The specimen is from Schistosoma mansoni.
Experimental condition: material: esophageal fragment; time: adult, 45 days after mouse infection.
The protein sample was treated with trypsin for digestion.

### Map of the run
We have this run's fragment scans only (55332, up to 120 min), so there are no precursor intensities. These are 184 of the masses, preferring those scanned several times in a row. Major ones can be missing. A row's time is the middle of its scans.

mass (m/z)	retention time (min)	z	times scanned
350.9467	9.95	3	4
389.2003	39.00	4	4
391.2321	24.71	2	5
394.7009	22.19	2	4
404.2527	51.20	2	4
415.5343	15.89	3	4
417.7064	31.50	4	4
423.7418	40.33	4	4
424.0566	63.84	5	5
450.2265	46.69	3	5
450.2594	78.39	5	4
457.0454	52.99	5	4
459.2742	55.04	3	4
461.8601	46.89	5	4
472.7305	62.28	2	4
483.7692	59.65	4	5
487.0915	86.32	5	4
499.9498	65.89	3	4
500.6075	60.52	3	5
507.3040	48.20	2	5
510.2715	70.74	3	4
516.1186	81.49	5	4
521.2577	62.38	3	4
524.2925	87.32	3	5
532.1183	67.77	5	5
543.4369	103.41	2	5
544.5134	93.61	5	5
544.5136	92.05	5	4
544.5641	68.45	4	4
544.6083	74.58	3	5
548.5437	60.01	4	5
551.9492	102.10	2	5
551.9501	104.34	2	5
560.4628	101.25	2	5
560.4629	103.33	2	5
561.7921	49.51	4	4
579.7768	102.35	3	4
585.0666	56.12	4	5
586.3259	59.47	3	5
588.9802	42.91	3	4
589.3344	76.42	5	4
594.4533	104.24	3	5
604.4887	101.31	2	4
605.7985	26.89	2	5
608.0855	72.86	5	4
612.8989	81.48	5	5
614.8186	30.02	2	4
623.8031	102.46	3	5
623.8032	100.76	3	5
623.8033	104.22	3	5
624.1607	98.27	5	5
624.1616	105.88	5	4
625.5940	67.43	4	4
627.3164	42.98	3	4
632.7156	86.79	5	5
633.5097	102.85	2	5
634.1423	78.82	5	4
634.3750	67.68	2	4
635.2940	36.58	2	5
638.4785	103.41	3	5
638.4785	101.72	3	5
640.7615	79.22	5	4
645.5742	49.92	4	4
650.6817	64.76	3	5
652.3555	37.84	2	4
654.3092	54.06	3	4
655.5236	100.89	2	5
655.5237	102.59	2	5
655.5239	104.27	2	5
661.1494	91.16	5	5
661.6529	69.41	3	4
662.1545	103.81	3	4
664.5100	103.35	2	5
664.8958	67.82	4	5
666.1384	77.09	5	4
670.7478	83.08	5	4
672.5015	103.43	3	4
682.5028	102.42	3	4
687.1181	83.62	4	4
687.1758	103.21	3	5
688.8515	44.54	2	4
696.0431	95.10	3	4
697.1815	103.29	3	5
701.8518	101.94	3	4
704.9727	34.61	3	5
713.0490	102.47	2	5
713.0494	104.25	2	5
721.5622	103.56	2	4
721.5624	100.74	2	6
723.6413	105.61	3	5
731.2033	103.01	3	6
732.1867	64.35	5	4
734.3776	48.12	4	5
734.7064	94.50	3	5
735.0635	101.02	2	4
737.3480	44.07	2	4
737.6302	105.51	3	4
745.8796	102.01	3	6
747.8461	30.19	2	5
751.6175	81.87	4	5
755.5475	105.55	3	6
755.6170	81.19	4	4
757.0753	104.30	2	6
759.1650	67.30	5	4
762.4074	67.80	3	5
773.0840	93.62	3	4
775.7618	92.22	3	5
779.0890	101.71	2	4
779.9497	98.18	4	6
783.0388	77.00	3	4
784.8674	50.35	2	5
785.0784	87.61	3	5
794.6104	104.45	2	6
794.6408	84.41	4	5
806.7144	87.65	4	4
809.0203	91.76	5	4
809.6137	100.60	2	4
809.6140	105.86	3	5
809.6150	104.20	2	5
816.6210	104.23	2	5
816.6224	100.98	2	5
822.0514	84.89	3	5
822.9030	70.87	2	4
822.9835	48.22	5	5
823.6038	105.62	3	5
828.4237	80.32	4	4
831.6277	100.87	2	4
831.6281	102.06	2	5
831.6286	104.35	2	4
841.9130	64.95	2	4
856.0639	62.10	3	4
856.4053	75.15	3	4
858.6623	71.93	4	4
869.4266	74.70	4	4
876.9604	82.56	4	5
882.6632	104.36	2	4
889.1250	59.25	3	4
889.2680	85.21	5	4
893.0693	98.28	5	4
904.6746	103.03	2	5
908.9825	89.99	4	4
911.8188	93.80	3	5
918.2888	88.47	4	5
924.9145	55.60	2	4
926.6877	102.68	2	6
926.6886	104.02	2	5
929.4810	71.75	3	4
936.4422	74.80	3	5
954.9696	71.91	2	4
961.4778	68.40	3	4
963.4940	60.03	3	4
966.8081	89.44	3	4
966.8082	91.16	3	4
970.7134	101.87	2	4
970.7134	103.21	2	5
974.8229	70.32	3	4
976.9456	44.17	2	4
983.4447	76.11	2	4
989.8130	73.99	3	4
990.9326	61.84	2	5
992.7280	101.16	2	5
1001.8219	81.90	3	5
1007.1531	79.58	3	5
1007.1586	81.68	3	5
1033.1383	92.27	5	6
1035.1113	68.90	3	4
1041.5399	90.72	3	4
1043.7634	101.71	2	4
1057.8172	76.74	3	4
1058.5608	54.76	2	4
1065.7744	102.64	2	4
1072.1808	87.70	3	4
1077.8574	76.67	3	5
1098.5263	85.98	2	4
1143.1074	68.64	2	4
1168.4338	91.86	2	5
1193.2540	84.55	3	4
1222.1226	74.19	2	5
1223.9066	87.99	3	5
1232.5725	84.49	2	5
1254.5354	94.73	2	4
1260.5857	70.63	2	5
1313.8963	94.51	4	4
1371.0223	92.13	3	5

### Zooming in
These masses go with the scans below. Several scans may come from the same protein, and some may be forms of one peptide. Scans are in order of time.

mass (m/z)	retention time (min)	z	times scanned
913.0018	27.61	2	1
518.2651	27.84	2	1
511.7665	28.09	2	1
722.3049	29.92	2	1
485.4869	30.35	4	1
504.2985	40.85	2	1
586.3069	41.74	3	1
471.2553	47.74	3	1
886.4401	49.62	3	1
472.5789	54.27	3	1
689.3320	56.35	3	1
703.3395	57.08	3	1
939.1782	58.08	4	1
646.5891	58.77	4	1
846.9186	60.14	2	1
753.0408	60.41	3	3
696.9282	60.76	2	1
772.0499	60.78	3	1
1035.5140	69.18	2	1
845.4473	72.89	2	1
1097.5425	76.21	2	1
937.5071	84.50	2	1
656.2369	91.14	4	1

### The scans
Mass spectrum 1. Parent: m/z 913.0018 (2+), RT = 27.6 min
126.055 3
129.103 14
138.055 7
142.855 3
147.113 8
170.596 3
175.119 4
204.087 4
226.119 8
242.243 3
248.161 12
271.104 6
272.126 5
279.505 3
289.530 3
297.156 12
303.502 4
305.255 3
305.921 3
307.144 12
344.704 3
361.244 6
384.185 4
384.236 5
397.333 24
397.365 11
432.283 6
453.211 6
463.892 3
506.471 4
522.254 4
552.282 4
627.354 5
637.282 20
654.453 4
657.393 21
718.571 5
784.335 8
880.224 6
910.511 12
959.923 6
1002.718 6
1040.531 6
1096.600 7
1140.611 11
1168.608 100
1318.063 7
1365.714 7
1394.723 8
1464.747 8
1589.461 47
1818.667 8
Proposed peptide: INRPIQGSSSQPQALTK
Certainty: 99%
From: Putative sperm nuclear basic protein PL-I isoform PLIb (A0A3Q0KTJ0)
Interpreted peaks: 147.113: y1 +K | 248.161: y2 +T | 361.244: y3 +L | 432.283: y4 +A | 657.393: y6 +PQ | 552.282: y11(2+) | 384.236: b3 +INR | 1168.608: b11 | 1464.747: b14 +PQA | 129.103: y1-18 | 1140.611: a11 | 297.156: internal-PQA

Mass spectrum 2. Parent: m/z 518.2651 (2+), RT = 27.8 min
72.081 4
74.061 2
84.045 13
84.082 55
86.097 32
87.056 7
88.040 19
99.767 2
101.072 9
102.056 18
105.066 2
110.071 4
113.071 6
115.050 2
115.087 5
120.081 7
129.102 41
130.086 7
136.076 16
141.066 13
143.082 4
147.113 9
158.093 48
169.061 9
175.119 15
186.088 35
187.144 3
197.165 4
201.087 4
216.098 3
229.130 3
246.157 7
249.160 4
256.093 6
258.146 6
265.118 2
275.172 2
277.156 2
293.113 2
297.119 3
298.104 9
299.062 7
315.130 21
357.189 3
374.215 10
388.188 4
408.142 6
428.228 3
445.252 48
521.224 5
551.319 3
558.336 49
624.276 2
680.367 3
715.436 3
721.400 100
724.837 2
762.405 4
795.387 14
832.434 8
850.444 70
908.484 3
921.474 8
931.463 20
Proposed peptide: NAEYLAQAR
Certainty: 99%
From: Putative sperm nuclear basic protein PL-I isoform PLIb (A0A3Q0KTJ0)
Interpreted peaks: 175.119: y1 +R | 246.157: y2 +A | 374.215: y3 +Q | 445.252: y4 +A | 558.336: y5 +L | 721.400: y6 +Y | 850.444: y7 +E | 921.474: y8 +A | 186.088: b2 +NA | 315.130: b3 +E | 229.130: y2-17 | 357.189: y3-17 | 428.228: y4-17 | 832.434: y7-18 | 169.061: b2-17 | 297.119: b3-18 | 298.104: b3-17 | 87.056: a1 | 158.093: a2 | 201.087: internal-AE | 249.160: internal-YL-28 | 265.118: internal-EY-28 | 277.156: internal-YL | 293.113: internal-EY | 84.045: immonium E-18 | 86.097: immonium L/I | 101.072: immonium Q | 102.056: immonium E | 136.076: immonium Y

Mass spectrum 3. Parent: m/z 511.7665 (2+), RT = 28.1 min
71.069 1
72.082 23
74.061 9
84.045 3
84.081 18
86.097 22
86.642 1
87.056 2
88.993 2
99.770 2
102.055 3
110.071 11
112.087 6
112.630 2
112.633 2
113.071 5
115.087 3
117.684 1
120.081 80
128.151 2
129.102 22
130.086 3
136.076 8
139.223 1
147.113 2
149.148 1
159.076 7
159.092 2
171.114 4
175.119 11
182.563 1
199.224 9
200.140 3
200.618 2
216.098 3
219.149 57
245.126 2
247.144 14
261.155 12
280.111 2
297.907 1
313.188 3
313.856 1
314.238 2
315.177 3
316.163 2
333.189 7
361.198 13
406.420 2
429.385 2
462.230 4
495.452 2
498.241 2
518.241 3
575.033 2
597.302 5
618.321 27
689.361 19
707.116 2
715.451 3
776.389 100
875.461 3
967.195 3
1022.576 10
Proposed peptide: FVSAGVEASR
Certainty: 99%
From: RNA helicase (A0A5K4EM09)
Interpreted peaks: 175.119: y1 +R | 333.189: y3 +AS | 618.321: y6 +GVE | 689.361: y7 +A | 776.389: y8 +S | 875.461: y9 +V | 247.144: b2 +FV | 462.230: b5 +SAG | 245.126: y2-17 | 315.177: y3-18 | 316.163: b3-18 | 219.149: a2 | 159.076: internal-SA | 216.098: internal-SAG | 72.082: immonium V | 84.045: immonium E-18 | 102.055: immonium E | 112.087: immonium R-17 | 120.081: immonium F

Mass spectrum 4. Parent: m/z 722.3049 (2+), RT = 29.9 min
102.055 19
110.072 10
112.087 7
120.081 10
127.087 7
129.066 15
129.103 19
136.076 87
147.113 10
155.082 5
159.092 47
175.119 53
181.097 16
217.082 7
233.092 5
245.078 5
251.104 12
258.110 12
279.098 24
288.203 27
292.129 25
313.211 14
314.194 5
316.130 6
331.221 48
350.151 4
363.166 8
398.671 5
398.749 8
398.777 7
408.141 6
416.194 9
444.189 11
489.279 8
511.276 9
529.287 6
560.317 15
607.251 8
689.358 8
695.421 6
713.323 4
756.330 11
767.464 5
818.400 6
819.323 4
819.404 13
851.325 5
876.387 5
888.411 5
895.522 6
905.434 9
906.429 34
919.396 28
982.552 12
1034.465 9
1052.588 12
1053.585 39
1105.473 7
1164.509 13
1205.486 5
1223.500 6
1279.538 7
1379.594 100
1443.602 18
Proposed peptide: AGEWYEDM[+15.9949]DRR
Certainty: 99%
From: Pyruvate kinase (A0A3Q0KH21)
Interpreted peaks: 175.119: y1 +R | 331.221: y2 +R | 129.066: b2 +AG | 258.110: b3 +E | 444.189: b4 +W | 607.251: b5 +Y | 851.325: b7 +ED | 313.211: y2-18 | 314.194: y2-17 | 529.287: y4-64 | 1205.486: b10-64 | 416.194: a4 | 1443.602: parent | 102.055: immonium E | 112.087: immonium R-17 | 136.076: immonium Y | 159.092: immonium W
Further peaks fit a co-eluting peptide: YDEESEEASNLR (2+, m/z 721.31): 279.098: b2 | 288.203: y2 | 408.141: b3 | 489.279: y4 | 560.317: y5 | 689.358: y6 | 818.400: y7 | 905.434: y8

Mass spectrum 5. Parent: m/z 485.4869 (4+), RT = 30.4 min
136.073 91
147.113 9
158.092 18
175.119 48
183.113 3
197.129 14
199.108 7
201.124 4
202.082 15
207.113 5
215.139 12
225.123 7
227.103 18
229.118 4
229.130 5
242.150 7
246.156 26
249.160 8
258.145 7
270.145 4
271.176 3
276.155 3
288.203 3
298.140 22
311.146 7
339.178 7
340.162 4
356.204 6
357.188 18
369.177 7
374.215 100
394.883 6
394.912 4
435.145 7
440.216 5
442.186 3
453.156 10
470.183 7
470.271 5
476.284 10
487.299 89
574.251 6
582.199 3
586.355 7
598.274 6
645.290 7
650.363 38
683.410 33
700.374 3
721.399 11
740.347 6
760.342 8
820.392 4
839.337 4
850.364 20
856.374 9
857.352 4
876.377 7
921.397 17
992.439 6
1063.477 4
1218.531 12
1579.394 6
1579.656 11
Proposed peptide: SNMHKHDPEAAAYLQAR
Certainty: 99%
From: Mesencephalic astrocyte-derived neurotrophic factor homolog (G4VJE7)
Interpreted peaks: 175.119: y1 +R | 246.156: y2 +A | 374.215: y3 +Q | 487.299: y4 +L | 650.363: y5 +Y | 721.399: y6 +A | 202.082: b2 +SN | 470.183: b4 +MH | 598.274: b5 +K | 850.364: b7 +HD | 574.251: b10(2+) +PEA | 1218.531: b11 +A | 645.290: b12(2+) +A | 158.092: y1-17 | 229.130: y2-17 | 356.204: y3-18 | 357.188: y3-17 | 470.271: y4-17 | 453.156: b4-17 | 442.186: a4 | 199.108: internal-PE-28 | 227.103: internal-PE | 242.150: internal-LQ | 298.140: internal-PEA | 369.177: internal-PEAA | 440.216: internal-PEAAA

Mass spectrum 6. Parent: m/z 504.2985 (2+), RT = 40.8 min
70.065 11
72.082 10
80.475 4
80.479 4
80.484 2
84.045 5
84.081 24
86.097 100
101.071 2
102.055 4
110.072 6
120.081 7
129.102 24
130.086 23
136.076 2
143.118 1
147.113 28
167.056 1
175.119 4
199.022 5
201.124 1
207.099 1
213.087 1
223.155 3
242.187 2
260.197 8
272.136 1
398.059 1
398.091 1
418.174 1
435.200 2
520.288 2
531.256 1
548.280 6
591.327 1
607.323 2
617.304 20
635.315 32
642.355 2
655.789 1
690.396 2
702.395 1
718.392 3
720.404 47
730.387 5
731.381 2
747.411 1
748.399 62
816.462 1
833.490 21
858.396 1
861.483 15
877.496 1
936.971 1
Proposed peptide: RDYISLIK
Certainty: 99%
From: Mesencephalic astrocyte-derived neurotrophic factor homolog (G4VJE7)
Interpreted peaks: 147.113: y1 +K | 260.197: y2 +I | 272.136: b2 +RD | 435.200: b3 +Y | 548.280: b4 +I | 635.315: b5 +S | 748.399: b6 +L | 861.483: b7 +I | 129.102: y1-18 | 130.086: y1-17 | 242.187: y2-18 | 418.174: b3-17 | 531.256: b4-17 | 617.304: b5-18 | 730.387: b6-18 | 520.288: a4 | 607.323: a5 | 720.404: a6 | 833.490: a7 | 201.124: internal-IS | 84.081: immonium K-17 | 86.097: immonium L/I | 136.076: immonium Y

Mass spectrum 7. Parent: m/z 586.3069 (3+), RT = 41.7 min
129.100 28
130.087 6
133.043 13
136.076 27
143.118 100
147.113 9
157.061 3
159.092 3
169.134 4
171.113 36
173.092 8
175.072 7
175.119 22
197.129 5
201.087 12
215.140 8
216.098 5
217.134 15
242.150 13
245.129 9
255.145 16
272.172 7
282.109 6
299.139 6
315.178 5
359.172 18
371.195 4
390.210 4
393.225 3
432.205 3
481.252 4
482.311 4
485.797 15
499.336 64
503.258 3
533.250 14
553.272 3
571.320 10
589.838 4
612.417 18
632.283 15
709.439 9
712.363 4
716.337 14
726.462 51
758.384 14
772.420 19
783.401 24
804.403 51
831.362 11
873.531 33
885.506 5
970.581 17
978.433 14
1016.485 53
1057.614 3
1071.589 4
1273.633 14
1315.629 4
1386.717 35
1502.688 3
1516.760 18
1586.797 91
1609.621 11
Proposed peptide: GIAELTRPDGTITC[+57.0215]PR
Certainty: 99%
From: Putative erythroblast macrophage protein emp (A0A3Q0KC39)
Interpreted peaks: 175.119: y1 +R | 272.172: y2 +P | 432.205: y3 +C[+57.0215] | 533.250: y4 +T | 804.403: y7 +GTI | 1016.485: y9 +PD | 1273.633: y11 +TR | 1386.717: y12 +L | 758.384: y13(2+) +E | 1586.797: y14 +A | 171.113: b2 +GI | 242.150: b3 +A | 371.195: b4 +E | 255.145: y2-17 | 143.118: a2 | 173.092: internal-AE-28 | 197.129: internal-LT-18 | 201.087: internal-AE | 215.140: internal-LT | 133.043: immonium C(cam)

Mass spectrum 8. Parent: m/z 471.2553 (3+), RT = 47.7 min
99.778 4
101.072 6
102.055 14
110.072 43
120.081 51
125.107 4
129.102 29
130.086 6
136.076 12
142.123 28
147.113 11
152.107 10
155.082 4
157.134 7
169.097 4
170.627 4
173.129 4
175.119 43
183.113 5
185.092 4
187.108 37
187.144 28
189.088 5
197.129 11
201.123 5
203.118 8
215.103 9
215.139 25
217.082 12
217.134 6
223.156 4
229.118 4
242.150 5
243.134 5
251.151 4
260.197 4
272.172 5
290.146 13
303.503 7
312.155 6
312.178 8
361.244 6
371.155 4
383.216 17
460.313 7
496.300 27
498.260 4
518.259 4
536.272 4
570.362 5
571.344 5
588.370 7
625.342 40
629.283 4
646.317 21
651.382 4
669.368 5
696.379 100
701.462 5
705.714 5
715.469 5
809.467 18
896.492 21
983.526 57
Proposed peptide: LTDVSSLAELAHR
Certainty: 99%
From: protein O-GlcNAc transferase (G4VCM2)
Interpreted peaks: 175.119: y1 +R | 312.178: y2 +H | 383.216: y3 +A | 496.300: y4 +L | 625.342: y5 +E | 696.379: y6 +A | 809.467: y7 +L | 896.492: y8 +S | 983.526: y9 +S | 215.139: b2 +LT | 197.129: b2-18 | 312.155: b3-18 | 498.260: b5-18 | 187.144: a2 | 169.097: internal-VS-18 | 173.129: internal-SL-28 | 183.113: internal-SL-18 | 187.108: internal-VS | 189.088: internal-TD-28 | 201.123: internal-SL | 215.103: internal-DV | 217.082: internal-TD | 243.134: internal-EL | 102.055: immonium E | 110.072: immonium H

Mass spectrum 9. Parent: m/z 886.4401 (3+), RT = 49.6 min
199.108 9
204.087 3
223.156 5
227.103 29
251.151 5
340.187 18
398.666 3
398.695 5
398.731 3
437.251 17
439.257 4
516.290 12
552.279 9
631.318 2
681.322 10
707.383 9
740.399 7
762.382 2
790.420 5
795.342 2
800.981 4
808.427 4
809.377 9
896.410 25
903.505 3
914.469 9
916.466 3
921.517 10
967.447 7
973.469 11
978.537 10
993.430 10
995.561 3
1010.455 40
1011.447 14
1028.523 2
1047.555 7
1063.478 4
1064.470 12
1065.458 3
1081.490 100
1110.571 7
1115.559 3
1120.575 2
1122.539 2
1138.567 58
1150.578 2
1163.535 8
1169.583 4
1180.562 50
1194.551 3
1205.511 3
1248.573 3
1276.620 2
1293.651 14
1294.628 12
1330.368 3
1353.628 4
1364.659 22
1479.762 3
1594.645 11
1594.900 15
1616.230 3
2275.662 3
Proposed peptide: VAASQLHTLGC[+57.0215]PELVANSQEDYVR
Certainty: 99%
From: protein O-GlcNAc transferase (G4VCM2)
Interpreted peaks: 437.251: y3 +YVR | 552.279: y4 +D | 681.322: y5 +E | 809.377: y6 +Q | 896.410: y7 +S | 1010.455: y8 +N | 1081.490: y9 +A | 1180.562: y10 +V | 1293.651: y11 +L | 707.383: b7 | 808.427: b8 +T | 921.517: b9 +L | 978.537: b10 +G | 1138.567: b11 +C[+57.0215] | 1364.659: b13 +PE | 993.430: y8-17 | 1063.478: y9-18 | 1064.470: y9-17 | 1163.535: y10-17 | 1276.620: y11-17 | 967.447: y17-17(2+) | 790.420: b8-18 | 903.505: b9-18 | 1110.571: a11 | 199.108: internal-PE-28 | 223.156: internal-LH-28 | 227.103: internal-PE | 251.151: internal-LH | 340.187: internal-PEL | 439.257: internal-PELV

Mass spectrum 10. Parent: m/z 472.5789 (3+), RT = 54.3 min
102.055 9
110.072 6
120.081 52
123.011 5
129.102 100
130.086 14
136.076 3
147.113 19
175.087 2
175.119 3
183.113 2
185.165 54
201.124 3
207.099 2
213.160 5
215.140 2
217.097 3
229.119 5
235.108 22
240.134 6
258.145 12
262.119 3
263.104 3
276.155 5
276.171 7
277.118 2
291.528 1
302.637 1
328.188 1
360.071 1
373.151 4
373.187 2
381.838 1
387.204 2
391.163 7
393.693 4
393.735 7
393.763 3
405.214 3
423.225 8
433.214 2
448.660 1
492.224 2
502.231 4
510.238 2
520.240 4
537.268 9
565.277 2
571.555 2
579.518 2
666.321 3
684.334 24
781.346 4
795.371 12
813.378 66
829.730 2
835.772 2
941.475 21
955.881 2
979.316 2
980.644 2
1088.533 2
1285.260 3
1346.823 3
Proposed peptide: VIDFKEFNFEK
Certainty: 99%
From: Mesencephalic astrocyte-derived neurotrophic factor homolog (G4VJE7)
Interpreted peaks: 147.113: y1 +K | 276.155: y2 +E | 423.225: y3 +F | 537.268: y4 +N | 684.334: y5 +F | 813.378: y6 +E | 941.475: y7 +K | 1088.533: y8 +F | 213.160: b2 +VI | 328.188: b3 +D | 129.102: y1-18 | 130.086: y1-17 | 258.145: y2-18 | 405.214: y3-18 | 520.240: y4-17 | 666.321: y5-18 | 795.371: y6-18 | 185.165: a2 | 201.124: internal-ID-28 | 229.119: internal-ID | 235.108: internal-DF-28 | 262.119: internal-FN | 263.104: internal-DF | 276.171: internal-FK | 277.118: internal-EF | 373.151: internal-EFN-18 | 391.163: internal-EFN | 102.055: immonium E | 120.081: immonium F

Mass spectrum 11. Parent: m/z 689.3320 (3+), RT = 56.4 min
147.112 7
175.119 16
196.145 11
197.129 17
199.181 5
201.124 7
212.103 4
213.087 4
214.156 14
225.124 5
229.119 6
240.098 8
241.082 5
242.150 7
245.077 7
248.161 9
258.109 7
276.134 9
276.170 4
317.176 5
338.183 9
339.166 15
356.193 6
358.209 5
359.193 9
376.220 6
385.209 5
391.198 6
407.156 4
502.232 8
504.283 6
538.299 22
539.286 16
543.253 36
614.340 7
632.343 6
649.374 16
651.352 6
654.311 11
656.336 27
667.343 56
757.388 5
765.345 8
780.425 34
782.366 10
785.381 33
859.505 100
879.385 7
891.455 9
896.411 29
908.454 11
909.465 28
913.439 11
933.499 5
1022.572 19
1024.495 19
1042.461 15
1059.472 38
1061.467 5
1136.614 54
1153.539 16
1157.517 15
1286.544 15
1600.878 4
Proposed peptide: GVRDDIEQEDEIESYLR
Certainty: 90%
From: RNA helicase (A0A5K4EM09)
Interpreted peaks: 175.119: y1 +R | 538.299: y4 +SYL | 667.343: y5 +E | 780.425: y6 +I | 909.465: y7 +E | 1024.495: y8 +D | 1153.539: y9 +E | 543.253: b5 | 656.336: b6 +I | 785.381: b7 +E | 913.439: b8 +Q | 1157.517: b10 +ED | 1286.544: b11 +E | 891.455: y7-18 | 896.411: b8-17 | 757.388: a7 | 201.124: internal-DI-28 | 229.119: internal-DI | 240.098: internal-EQ-18 | 245.077: internal-ED | 258.109: internal-EQ
Further peaks fit a co-eluting peptide: FKDIFQEVYNQDYQTK (3+, m/z 689.33): 147.112: y1 | 248.161: y2 | 276.170: b2 | 376.220: y3 | 391.198: b3 | 504.283: b4 | 539.286: y4 | 651.352: b5 | 654.311: y5 | 782.366: y6 | 908.454: b7 | 1059.472: y8

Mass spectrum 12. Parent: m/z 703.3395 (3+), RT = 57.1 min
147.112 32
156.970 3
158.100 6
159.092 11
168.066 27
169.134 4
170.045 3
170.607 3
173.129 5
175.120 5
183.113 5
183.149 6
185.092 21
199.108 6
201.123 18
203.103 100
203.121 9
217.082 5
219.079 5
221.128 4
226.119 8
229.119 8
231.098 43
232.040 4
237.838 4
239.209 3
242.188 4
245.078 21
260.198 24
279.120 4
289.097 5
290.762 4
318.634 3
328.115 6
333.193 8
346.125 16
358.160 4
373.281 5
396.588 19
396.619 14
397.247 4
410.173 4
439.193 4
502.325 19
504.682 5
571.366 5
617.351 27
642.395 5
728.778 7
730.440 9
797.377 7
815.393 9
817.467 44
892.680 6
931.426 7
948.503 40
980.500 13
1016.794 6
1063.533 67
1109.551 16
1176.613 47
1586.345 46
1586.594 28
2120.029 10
Proposed peptide: TEDETNNKLDMSLDEIIK
Certainty: 99%
From: Putative sperm nuclear basic protein PL-I isoform PLIb (A0A3Q0KTJ0)
Interpreted peaks: 147.112: y1 +K | 260.198: y2 +I | 373.281: y3 +I | 502.325: y4 +E | 617.351: y5 +D | 730.440: y6 +L | 817.467: y7 +S | 948.503: y8 +M | 1063.533: y9 +D | 1176.613: y10 +L | 231.098: b2 +TE | 346.125: b3 +D | 242.188: y2-18 | 328.115: b3-18 | 203.103: a2 | 173.129: internal-SL-28 | 183.113: internal-SL-18 | 201.123: internal-SL | 217.082: internal-ED-28 | 219.079: internal-MS | 229.119: internal-LD | 245.078: internal-ED | 358.160: internal-LDE

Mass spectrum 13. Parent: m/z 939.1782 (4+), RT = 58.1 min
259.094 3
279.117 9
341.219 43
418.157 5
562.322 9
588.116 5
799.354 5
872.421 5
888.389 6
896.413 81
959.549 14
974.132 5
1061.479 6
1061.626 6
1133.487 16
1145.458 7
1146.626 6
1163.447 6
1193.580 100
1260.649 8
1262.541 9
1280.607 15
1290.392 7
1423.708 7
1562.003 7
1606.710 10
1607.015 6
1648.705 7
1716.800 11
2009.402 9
Proposed peptide: FMEENPHLGLPGDDEEEVYEYDADGNIIGTEKK
Certainty: 60%
From: RNA helicase (A0A5K4EM09), if the peptide is right
Interpreted peaks: 562.322: y5 | 959.549: y9 | 1260.649: y12 +DAD | 1423.708: y13 +Y | 279.117: b2 +FM

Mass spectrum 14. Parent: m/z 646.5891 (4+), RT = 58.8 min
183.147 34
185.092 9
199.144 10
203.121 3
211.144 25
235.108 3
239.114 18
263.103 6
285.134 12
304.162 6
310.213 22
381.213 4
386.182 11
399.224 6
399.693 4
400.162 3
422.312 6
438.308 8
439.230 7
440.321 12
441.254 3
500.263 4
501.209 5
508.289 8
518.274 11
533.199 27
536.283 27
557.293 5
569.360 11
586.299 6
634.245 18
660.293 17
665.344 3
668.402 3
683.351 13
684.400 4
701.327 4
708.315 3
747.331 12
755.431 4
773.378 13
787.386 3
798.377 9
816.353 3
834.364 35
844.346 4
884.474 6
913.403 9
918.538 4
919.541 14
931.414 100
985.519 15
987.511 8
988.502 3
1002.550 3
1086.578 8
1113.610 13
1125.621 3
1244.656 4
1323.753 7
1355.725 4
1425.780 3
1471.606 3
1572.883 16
Proposed peptide: VVKLEDAETKPIVMVPSITHFDD
Certainty: 99%
From: Pyruvate kinase (A0A3Q0KH21)
Interpreted peaks: 533.199: y4 | 634.245: y5 +T | 747.331: y6 +I | 834.364: y7 +S | 931.414: y8 +P | 199.144: b2 +VV | 440.321: b4 +KL | 569.360: b5 +E | 684.400: b6 +D | 755.431: b7 +A | 884.474: b8 +E | 985.519: b9 +T | 1113.610: b10 +K | 1323.753: b12 +PI | 816.353: y7-18 | 913.403: y8-18 | 310.213: b3-17 | 422.312: b4-18 | 185.092: internal-PS | 211.144: internal-PI | 235.108: internal-FD-28 | 239.114: internal-TH | 263.103: internal-FD | 285.134: internal-HF | 386.182: internal-THF | 399.224: internal-PSIT | 400.162: internal-HFD | 438.308: internal-KPIV | 439.230: internal-SITH | 441.254: internal-PIVM | 501.209: internal-THFD | 536.283: internal-PSITH | 683.351: internal-PSITHF

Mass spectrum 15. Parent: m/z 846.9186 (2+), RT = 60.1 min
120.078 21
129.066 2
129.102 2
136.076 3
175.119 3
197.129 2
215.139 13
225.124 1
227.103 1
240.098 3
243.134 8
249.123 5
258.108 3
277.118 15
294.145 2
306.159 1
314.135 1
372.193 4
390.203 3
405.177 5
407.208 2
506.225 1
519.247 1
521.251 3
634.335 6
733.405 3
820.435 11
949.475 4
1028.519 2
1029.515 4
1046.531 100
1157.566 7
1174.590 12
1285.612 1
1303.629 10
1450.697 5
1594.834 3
Proposed peptide: EIFEQPESVLNTMR
Certainty: 99%
From: glutamine--fructose-6-phosphate transaminase (isomerizing) (A0A3Q0KML9)
Interpreted peaks: 175.119: y1 +R | 306.159: y2 +M | 407.208: y3 +T | 521.251: y4 +N | 634.335: y5 +L | 733.405: y6 +V | 820.435: y7 +S | 949.475: y8 +E | 1046.531: y9 +P | 1174.590: y10 +Q | 1303.629: y11 +E | 1450.697: y12 +F | 243.134: b2 +EI | 390.203: b3 +F | 519.247: b4 +E | 1028.519: y9-18 | 1157.566: y10-17 | 1285.612: y11-18 | 225.124: b2-18 | 372.193: b3-18 | 215.139: a2 | 227.103: internal-PE | 240.098: internal-EQ-18 | 249.123: internal-FE-28 | 258.108: internal-EQ | 277.118: internal-FE | 314.135: internal-PES | 405.177: internal-FEQ

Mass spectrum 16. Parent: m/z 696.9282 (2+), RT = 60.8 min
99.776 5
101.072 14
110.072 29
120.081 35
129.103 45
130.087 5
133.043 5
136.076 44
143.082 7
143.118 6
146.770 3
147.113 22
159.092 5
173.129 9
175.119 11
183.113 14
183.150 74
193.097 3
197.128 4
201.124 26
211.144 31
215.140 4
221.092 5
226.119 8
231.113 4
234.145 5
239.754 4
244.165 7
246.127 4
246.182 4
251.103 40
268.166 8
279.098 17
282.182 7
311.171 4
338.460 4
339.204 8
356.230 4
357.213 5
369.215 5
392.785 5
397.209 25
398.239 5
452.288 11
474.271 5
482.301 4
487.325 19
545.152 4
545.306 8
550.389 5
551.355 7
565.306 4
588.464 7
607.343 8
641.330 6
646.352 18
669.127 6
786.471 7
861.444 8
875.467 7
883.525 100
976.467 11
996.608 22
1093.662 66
Proposed peptide: LSVPIGEPILQVK
Certainty: 99%
From: Helicase SKI2W (A0A5K4F9W0)
Interpreted peaks: 147.113: y1 +K | 246.182: y2 +V | 487.325: y4 +LQ | 883.525: y8 | 996.608: y9 +I | 1093.662: y10 +P | 201.124: b2 +LS | 129.103: y1-18 | 130.087: y1-17 | 356.230: y3-18 | 357.213: y3-17 | 183.113: b2-18 | 282.182: b3-18 | 173.129: a2 | 268.166: internal-PIG | 397.209: internal-PIGE | 452.288: internal-PILQ | 551.355: internal-PILQV | 607.343: internal-PIGEPI | 101.072: immonium Q

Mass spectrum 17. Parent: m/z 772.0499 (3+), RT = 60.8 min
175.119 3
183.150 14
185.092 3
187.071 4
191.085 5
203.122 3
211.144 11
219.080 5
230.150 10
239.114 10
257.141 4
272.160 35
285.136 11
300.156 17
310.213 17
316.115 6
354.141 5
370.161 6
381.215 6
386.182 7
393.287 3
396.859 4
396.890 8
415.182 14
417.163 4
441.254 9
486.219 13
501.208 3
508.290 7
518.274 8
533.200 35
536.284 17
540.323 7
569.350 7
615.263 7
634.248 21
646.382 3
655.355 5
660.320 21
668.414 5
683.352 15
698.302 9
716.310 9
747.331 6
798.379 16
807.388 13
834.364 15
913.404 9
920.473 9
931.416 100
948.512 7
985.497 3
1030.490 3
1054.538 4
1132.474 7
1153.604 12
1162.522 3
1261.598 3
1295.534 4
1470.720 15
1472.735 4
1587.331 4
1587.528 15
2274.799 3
Against scan 14, this peptide measures about 269.20 Da lighter. Shared peaks include that scan's y4, y5, y6, y7 and y8. Moved by the same mass: scan 14's b5 to 300.156 (b2 here), b8 to 615.263 (b5 here), b9 to 716.310 (b6 here), b12 to 1054.538 (b9 here).
Proposed peptide: [+57.0215]-LEDAETKPIVMVPSITHFDD
Certainty: 75%
From: Pyruvate kinase (A0A3Q0KH21), if the peptide is right
Interpreted peaks: 533.200: y4 | 634.248: y5 +T | 747.331: y6 +I | 834.364: y7 +S | 931.416: y8 +P | 1030.490: y9 +V | 1470.720: y13 | 300.156: b2 +[+57.0215]-LE | 415.182: b3 +D | 486.219: b4 +A | 615.263: b5 +E | 716.310: b6 +T | 1054.538: b9 +KPI | 1153.604: b10 +V | 913.404: y8-18 | 698.302: b6-18 | 683.352: b12-18(2+) | 272.160: a2 | 183.150: internal-PI-28 | 185.092: internal-PS | 187.071: internal-DA | 211.144: internal-PI | 230.150: internal-TK | 239.114: internal-TH | 257.141: internal-HF-28 | 285.136: internal-HF | 310.213: internal-PIV | 316.115: internal-EDA | 386.182: internal-THF | 417.163: internal-DAET | 441.254: internal-PIVM | 501.208: internal-THFD | 536.284: internal-PSITH | 540.323: internal-PIVMV

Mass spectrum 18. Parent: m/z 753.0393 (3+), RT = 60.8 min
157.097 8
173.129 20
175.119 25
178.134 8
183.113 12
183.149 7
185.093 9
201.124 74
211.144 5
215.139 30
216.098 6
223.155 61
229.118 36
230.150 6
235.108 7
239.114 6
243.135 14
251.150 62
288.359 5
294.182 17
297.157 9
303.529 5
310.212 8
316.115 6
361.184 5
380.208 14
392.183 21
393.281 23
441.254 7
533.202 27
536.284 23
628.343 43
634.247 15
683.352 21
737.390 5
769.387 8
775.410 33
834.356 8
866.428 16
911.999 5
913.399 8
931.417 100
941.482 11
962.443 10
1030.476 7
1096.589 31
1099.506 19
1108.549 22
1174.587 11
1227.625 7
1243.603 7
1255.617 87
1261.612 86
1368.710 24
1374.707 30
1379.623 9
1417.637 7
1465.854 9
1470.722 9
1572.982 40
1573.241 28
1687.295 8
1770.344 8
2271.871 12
Relative to scan 14, this peptide measures about 326.23 Da lighter. Recurring here: that scan's y4, y5, y7 and y8. Shifted by that mass: scan 14's b5 to 243.135 (b2 here).
Proposed peptide: LEDAETKPIVMVPSITHFDD
Certainty: 90%
From: Pyruvate kinase (A0A3Q0KH21)
Interpreted peaks: 533.202: y4 | 634.247: y5 +T | 834.356: y7 +SI | 931.417: y8 +P | 1030.476: y9 +V | 1470.722: y13 | 243.135: b2 +LE | 1096.589: b10 | 1227.625: b11 +M | 913.399: y8-18 | 941.482: y17-18(2+) | 769.387: b7-18 | 866.428: b8-18 | 215.139: a2 | 310.212: internal-PIV | 316.115: internal-EDA | 441.254: internal-PIVM | 536.284: internal-PSITH | 683.352: internal-PSITHF

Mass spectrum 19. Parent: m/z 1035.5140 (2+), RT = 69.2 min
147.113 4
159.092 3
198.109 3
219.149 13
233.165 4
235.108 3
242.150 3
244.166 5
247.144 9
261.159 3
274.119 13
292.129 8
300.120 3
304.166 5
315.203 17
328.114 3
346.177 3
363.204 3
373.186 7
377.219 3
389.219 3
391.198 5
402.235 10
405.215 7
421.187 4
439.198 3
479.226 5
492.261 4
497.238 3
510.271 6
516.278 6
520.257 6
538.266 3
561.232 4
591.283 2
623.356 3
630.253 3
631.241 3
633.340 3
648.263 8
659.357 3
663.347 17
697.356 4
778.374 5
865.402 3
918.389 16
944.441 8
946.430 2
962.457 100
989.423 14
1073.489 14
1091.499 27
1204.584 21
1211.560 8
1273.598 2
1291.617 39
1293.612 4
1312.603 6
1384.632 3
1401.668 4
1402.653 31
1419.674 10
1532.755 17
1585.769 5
Proposed peptide: FVGSFIQSLEPSDFNSPAK
Certainty: 99%
From: Mesencephalic astrocyte-derived neurotrophic factor homolog (G4VJE7)
Interpreted peaks: 147.113: y1 +K | 315.203: y3 +PA | 402.235: y4 +S | 516.278: y5 +N | 663.347: y6 +F | 778.374: y7 +D | 865.402: y8 +S | 962.457: y9 +P | 1091.499: y10 +E | 1204.584: y11 +L | 1291.617: y12 +S | 1419.674: y13 +Q | 1532.755: y14 +I | 247.144: b2 +FV | 304.166: b3 +G | 391.198: b4 +S | 538.266: b5 +F | 944.441: y9-18 | 1073.489: y10-18 | 1273.598: y12-18 | 1401.668: y13-18 | 1402.653: y13-17 | 373.186: b4-18 | 520.257: b5-18 | 633.340: b6-18 | 219.149: a2 | 363.204: a4 | 510.271: a5 | 233.165: internal-FI-28 | 235.108: internal-SF | 242.150: internal-IQ | 261.159: internal-FI | 274.119: internal-GSF-18 | 292.129: internal-GSF | 300.120: internal-PSD | 389.219: internal-FIQ | 405.215: internal-GSFI | 561.232: internal-PSDFN | 648.263: internal-PSDFNS

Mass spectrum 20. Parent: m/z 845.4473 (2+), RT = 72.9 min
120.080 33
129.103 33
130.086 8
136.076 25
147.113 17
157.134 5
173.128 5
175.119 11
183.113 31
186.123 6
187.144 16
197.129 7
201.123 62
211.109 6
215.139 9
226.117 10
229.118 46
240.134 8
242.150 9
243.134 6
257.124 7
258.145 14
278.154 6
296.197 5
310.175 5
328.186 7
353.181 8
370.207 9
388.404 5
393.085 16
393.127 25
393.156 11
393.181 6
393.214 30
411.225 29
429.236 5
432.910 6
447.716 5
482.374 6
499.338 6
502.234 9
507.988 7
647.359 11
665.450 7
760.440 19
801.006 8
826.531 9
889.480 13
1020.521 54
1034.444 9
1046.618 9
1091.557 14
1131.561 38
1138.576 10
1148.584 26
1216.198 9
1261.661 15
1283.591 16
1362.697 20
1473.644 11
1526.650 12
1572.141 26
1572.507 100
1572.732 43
Proposed peptide: EVVTLQMELQQIMK
Certainty: 99%
From: glutamine--fructose-6-phosphate transaminase (isomerizing) (A0A3Q0KML9)
Interpreted peaks: 147.113: y1 +K | 278.154: y2 +M | 647.359: y5 +QQI | 760.440: y6 +L | 889.480: y7 +E | 1020.521: y8 +M | 1148.584: y9 +Q | 1261.661: y10 +L | 1362.697: y11 +T | 229.118: b2 +EV | 328.186: b3 +V | 429.236: b4 +T | 129.103: y1-18 | 130.086: y1-17 | 1131.561: y9-17 | 211.109: b2-18 | 310.175: b3-18 | 411.225: b4-18 | 201.123: a2 | 370.207: internal-LQQ | 502.234: internal-LQME

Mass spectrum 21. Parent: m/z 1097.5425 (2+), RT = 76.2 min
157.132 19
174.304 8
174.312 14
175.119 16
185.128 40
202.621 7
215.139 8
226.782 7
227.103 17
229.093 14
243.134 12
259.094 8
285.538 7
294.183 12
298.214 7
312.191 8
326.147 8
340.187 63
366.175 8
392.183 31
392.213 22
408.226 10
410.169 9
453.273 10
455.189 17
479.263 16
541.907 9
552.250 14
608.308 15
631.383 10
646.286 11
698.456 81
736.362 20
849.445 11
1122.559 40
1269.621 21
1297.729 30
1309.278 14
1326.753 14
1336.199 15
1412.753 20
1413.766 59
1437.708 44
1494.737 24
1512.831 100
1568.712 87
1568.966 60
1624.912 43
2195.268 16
Proposed peptide: ALLEGDTGPAFSWLQEANFK
Certainty: 99%
From: Putative erythroblast macrophage protein emp (A0A3Q0KC39)
Interpreted peaks: 294.183: y2 +FK | 408.226: y3 +N | 479.263: y4 +A | 608.308: y5 +E | 736.362: y6 +Q | 849.445: y7 +L | 1122.559: y9 +SW | 1269.621: y10 +F | 1437.708: y12 +PA | 1494.737: y13 +G | 185.128: b2 +AL | 298.214: b3 +L | 157.132: a2

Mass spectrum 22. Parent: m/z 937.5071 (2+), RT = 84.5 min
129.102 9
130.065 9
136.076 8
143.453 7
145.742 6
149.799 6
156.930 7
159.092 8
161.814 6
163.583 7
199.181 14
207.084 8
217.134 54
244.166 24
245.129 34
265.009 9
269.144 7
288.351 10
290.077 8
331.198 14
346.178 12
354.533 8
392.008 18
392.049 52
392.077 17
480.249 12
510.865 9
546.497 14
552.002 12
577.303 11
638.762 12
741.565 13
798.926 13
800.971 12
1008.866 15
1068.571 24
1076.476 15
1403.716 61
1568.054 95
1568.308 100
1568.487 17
Proposed peptide: LLPFTSFFNTLYVSPK
Certainty: 90%
From: Dock-9, putative (A0A5K4F021)
Interpreted peaks: 244.166: y2 +PK | 331.198: y3 +S | 1068.571: y9 | 1403.716: y12 +TSF | 129.102: y1-18 | 199.181: a2 | 136.076: immonium Y

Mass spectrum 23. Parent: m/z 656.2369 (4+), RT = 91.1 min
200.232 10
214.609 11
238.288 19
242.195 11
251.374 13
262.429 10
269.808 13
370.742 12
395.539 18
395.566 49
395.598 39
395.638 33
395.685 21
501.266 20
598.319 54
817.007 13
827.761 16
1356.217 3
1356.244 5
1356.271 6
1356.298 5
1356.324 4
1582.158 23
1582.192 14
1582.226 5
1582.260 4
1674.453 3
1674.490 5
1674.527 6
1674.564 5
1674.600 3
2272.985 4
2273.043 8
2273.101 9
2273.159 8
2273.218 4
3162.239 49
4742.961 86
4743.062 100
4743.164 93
Proposed peptide: not identified

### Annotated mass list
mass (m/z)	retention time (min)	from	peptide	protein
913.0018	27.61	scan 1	INRPIQGSSSQPQALTK	Putative sperm nuclear basic protein PL-I isoform PLIb (A0A3Q0KTJ0)
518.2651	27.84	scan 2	NAEYLAQAR	Putative sperm nuclear basic protein PL-I isoform PLIb (A0A3Q0KTJ0)
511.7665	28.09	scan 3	FVSAGVEASR	RNA helicase (A0A5K4EM09)
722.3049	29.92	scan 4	AGEWYEDM[+15.9949]DRR	Pyruvate kinase (A0A3Q0KH21)
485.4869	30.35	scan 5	SNMHKHDPEAAAYLQAR	Mesencephalic astrocyte-derived neurotrophic factor homolog (G4VJE7)
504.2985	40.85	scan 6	RDYISLIK	Mesencephalic astrocyte-derived neurotrophic factor homolog (G4VJE7)
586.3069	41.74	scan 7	GIAELTRPDGTITC[+57.0215]PR	Putative erythroblast macrophage protein emp (A0A3Q0KC39)
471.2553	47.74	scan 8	LTDVSSLAELAHR	protein O-GlcNAc transferase (G4VCM2)
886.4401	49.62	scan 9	VAASQLHTLGC[+57.0215]PELVANSQEDYVR	protein O-GlcNAc transferase (G4VCM2)
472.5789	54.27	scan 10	VIDFKEFNFEK	Mesencephalic astrocyte-derived neurotrophic factor homolog (G4VJE7)
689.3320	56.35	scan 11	GVRDDIEQEDEIESYLR	RNA helicase (A0A5K4EM09)
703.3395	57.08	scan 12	TEDETNNKLDMSLDEIIK	Putative sperm nuclear basic protein PL-I isoform PLIb (A0A3Q0KTJ0)
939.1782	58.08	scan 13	FMEENPHLGLPGDDEEEVYEYDADGNIIGTEKK (uncertain)	RNA helicase (A0A5K4EM09), if the peptide is right
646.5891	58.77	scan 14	VVKLEDAETKPIVMVPSITHFDD	Pyruvate kinase (A0A3Q0KH21)
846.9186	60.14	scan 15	EIFEQPESVLNTMR	glutamine--fructose-6-phosphate transaminase (isomerizing) (A0A3Q0KML9)
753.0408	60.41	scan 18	LEDAETKPIVMVPSITHFDD	Pyruvate kinase (A0A3Q0KH21)
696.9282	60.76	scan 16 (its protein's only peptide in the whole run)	LSVPIGEPILQVK	Helicase SKI2W (A0A5K4F9W0) (rests on one peptide)
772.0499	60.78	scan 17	[+57.0215]-LEDAETKPIVMVPSITHFDD (uncertain)	Pyruvate kinase (A0A3Q0KH21), if the peptide is right
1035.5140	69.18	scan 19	FVGSFIQSLEPSDFNSPAK	Mesencephalic astrocyte-derived neurotrophic factor homolog (G4VJE7)
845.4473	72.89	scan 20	EVVTLQMELQQIMK	glutamine--fructose-6-phosphate transaminase (isomerizing) (A0A3Q0KML9)
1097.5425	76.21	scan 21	ALLEGDTGPAFSWLQEANFK	Putative erythroblast macrophage protein emp (A0A3Q0KC39)
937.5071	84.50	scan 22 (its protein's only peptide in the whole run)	LLPFTSFFNTLYVSPK	Dock-9, putative (A0A5K4F021) (rests on one peptide)
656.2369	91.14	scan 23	no label	-

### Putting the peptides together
- Scans 1, 2 and 12: 3 peptides of Putative sperm nuclear basic protein PL-I isoform PLIb (A0A3Q0KTJ0). These scans cover residues 3-20, 72-88 and 270-278 of its 322 residues.
- Scans 3 and 11: 2 peptides of RNA helicase (A0A5K4EM09). These scans cover residues 203-219 and 784-793 of its 853 residues. Scan 13 may belong here too.
- Scans 4, 14 and 18: 3 peptides of Pyruvate kinase (A0A3Q0KH21). These scans cover residues 491-501 and 539-561 of its 561 residues. Scan 17 may belong here too.
- Scans 5, 6, 10 and 19: 4 peptides of Mesencephalic astrocyte-derived neurotrophic factor homolog (G4VJE7). These scans cover residues 35-53, 122-132 and 156-180 of its 183 residues.
- Scans 7 and 21: 2 peptides of Putative erythroblast macrophage protein emp (A0A3Q0KC39). These scans cover residues 206-225 and 403-418 of its 434 residues.
- Scans 8 and 9: 2 peptides of protein O-GlcNAc transferase (G4VCM2). These scans cover residues 28-40 and 971-994 of its 1063 residues.
- Scans 15 and 20: 2 peptides of glutamine--fructose-6-phosphate transaminase (isomerizing) (A0A3Q0KML9). These scans cover residues 325-338 and 348-361 of its 701 residues.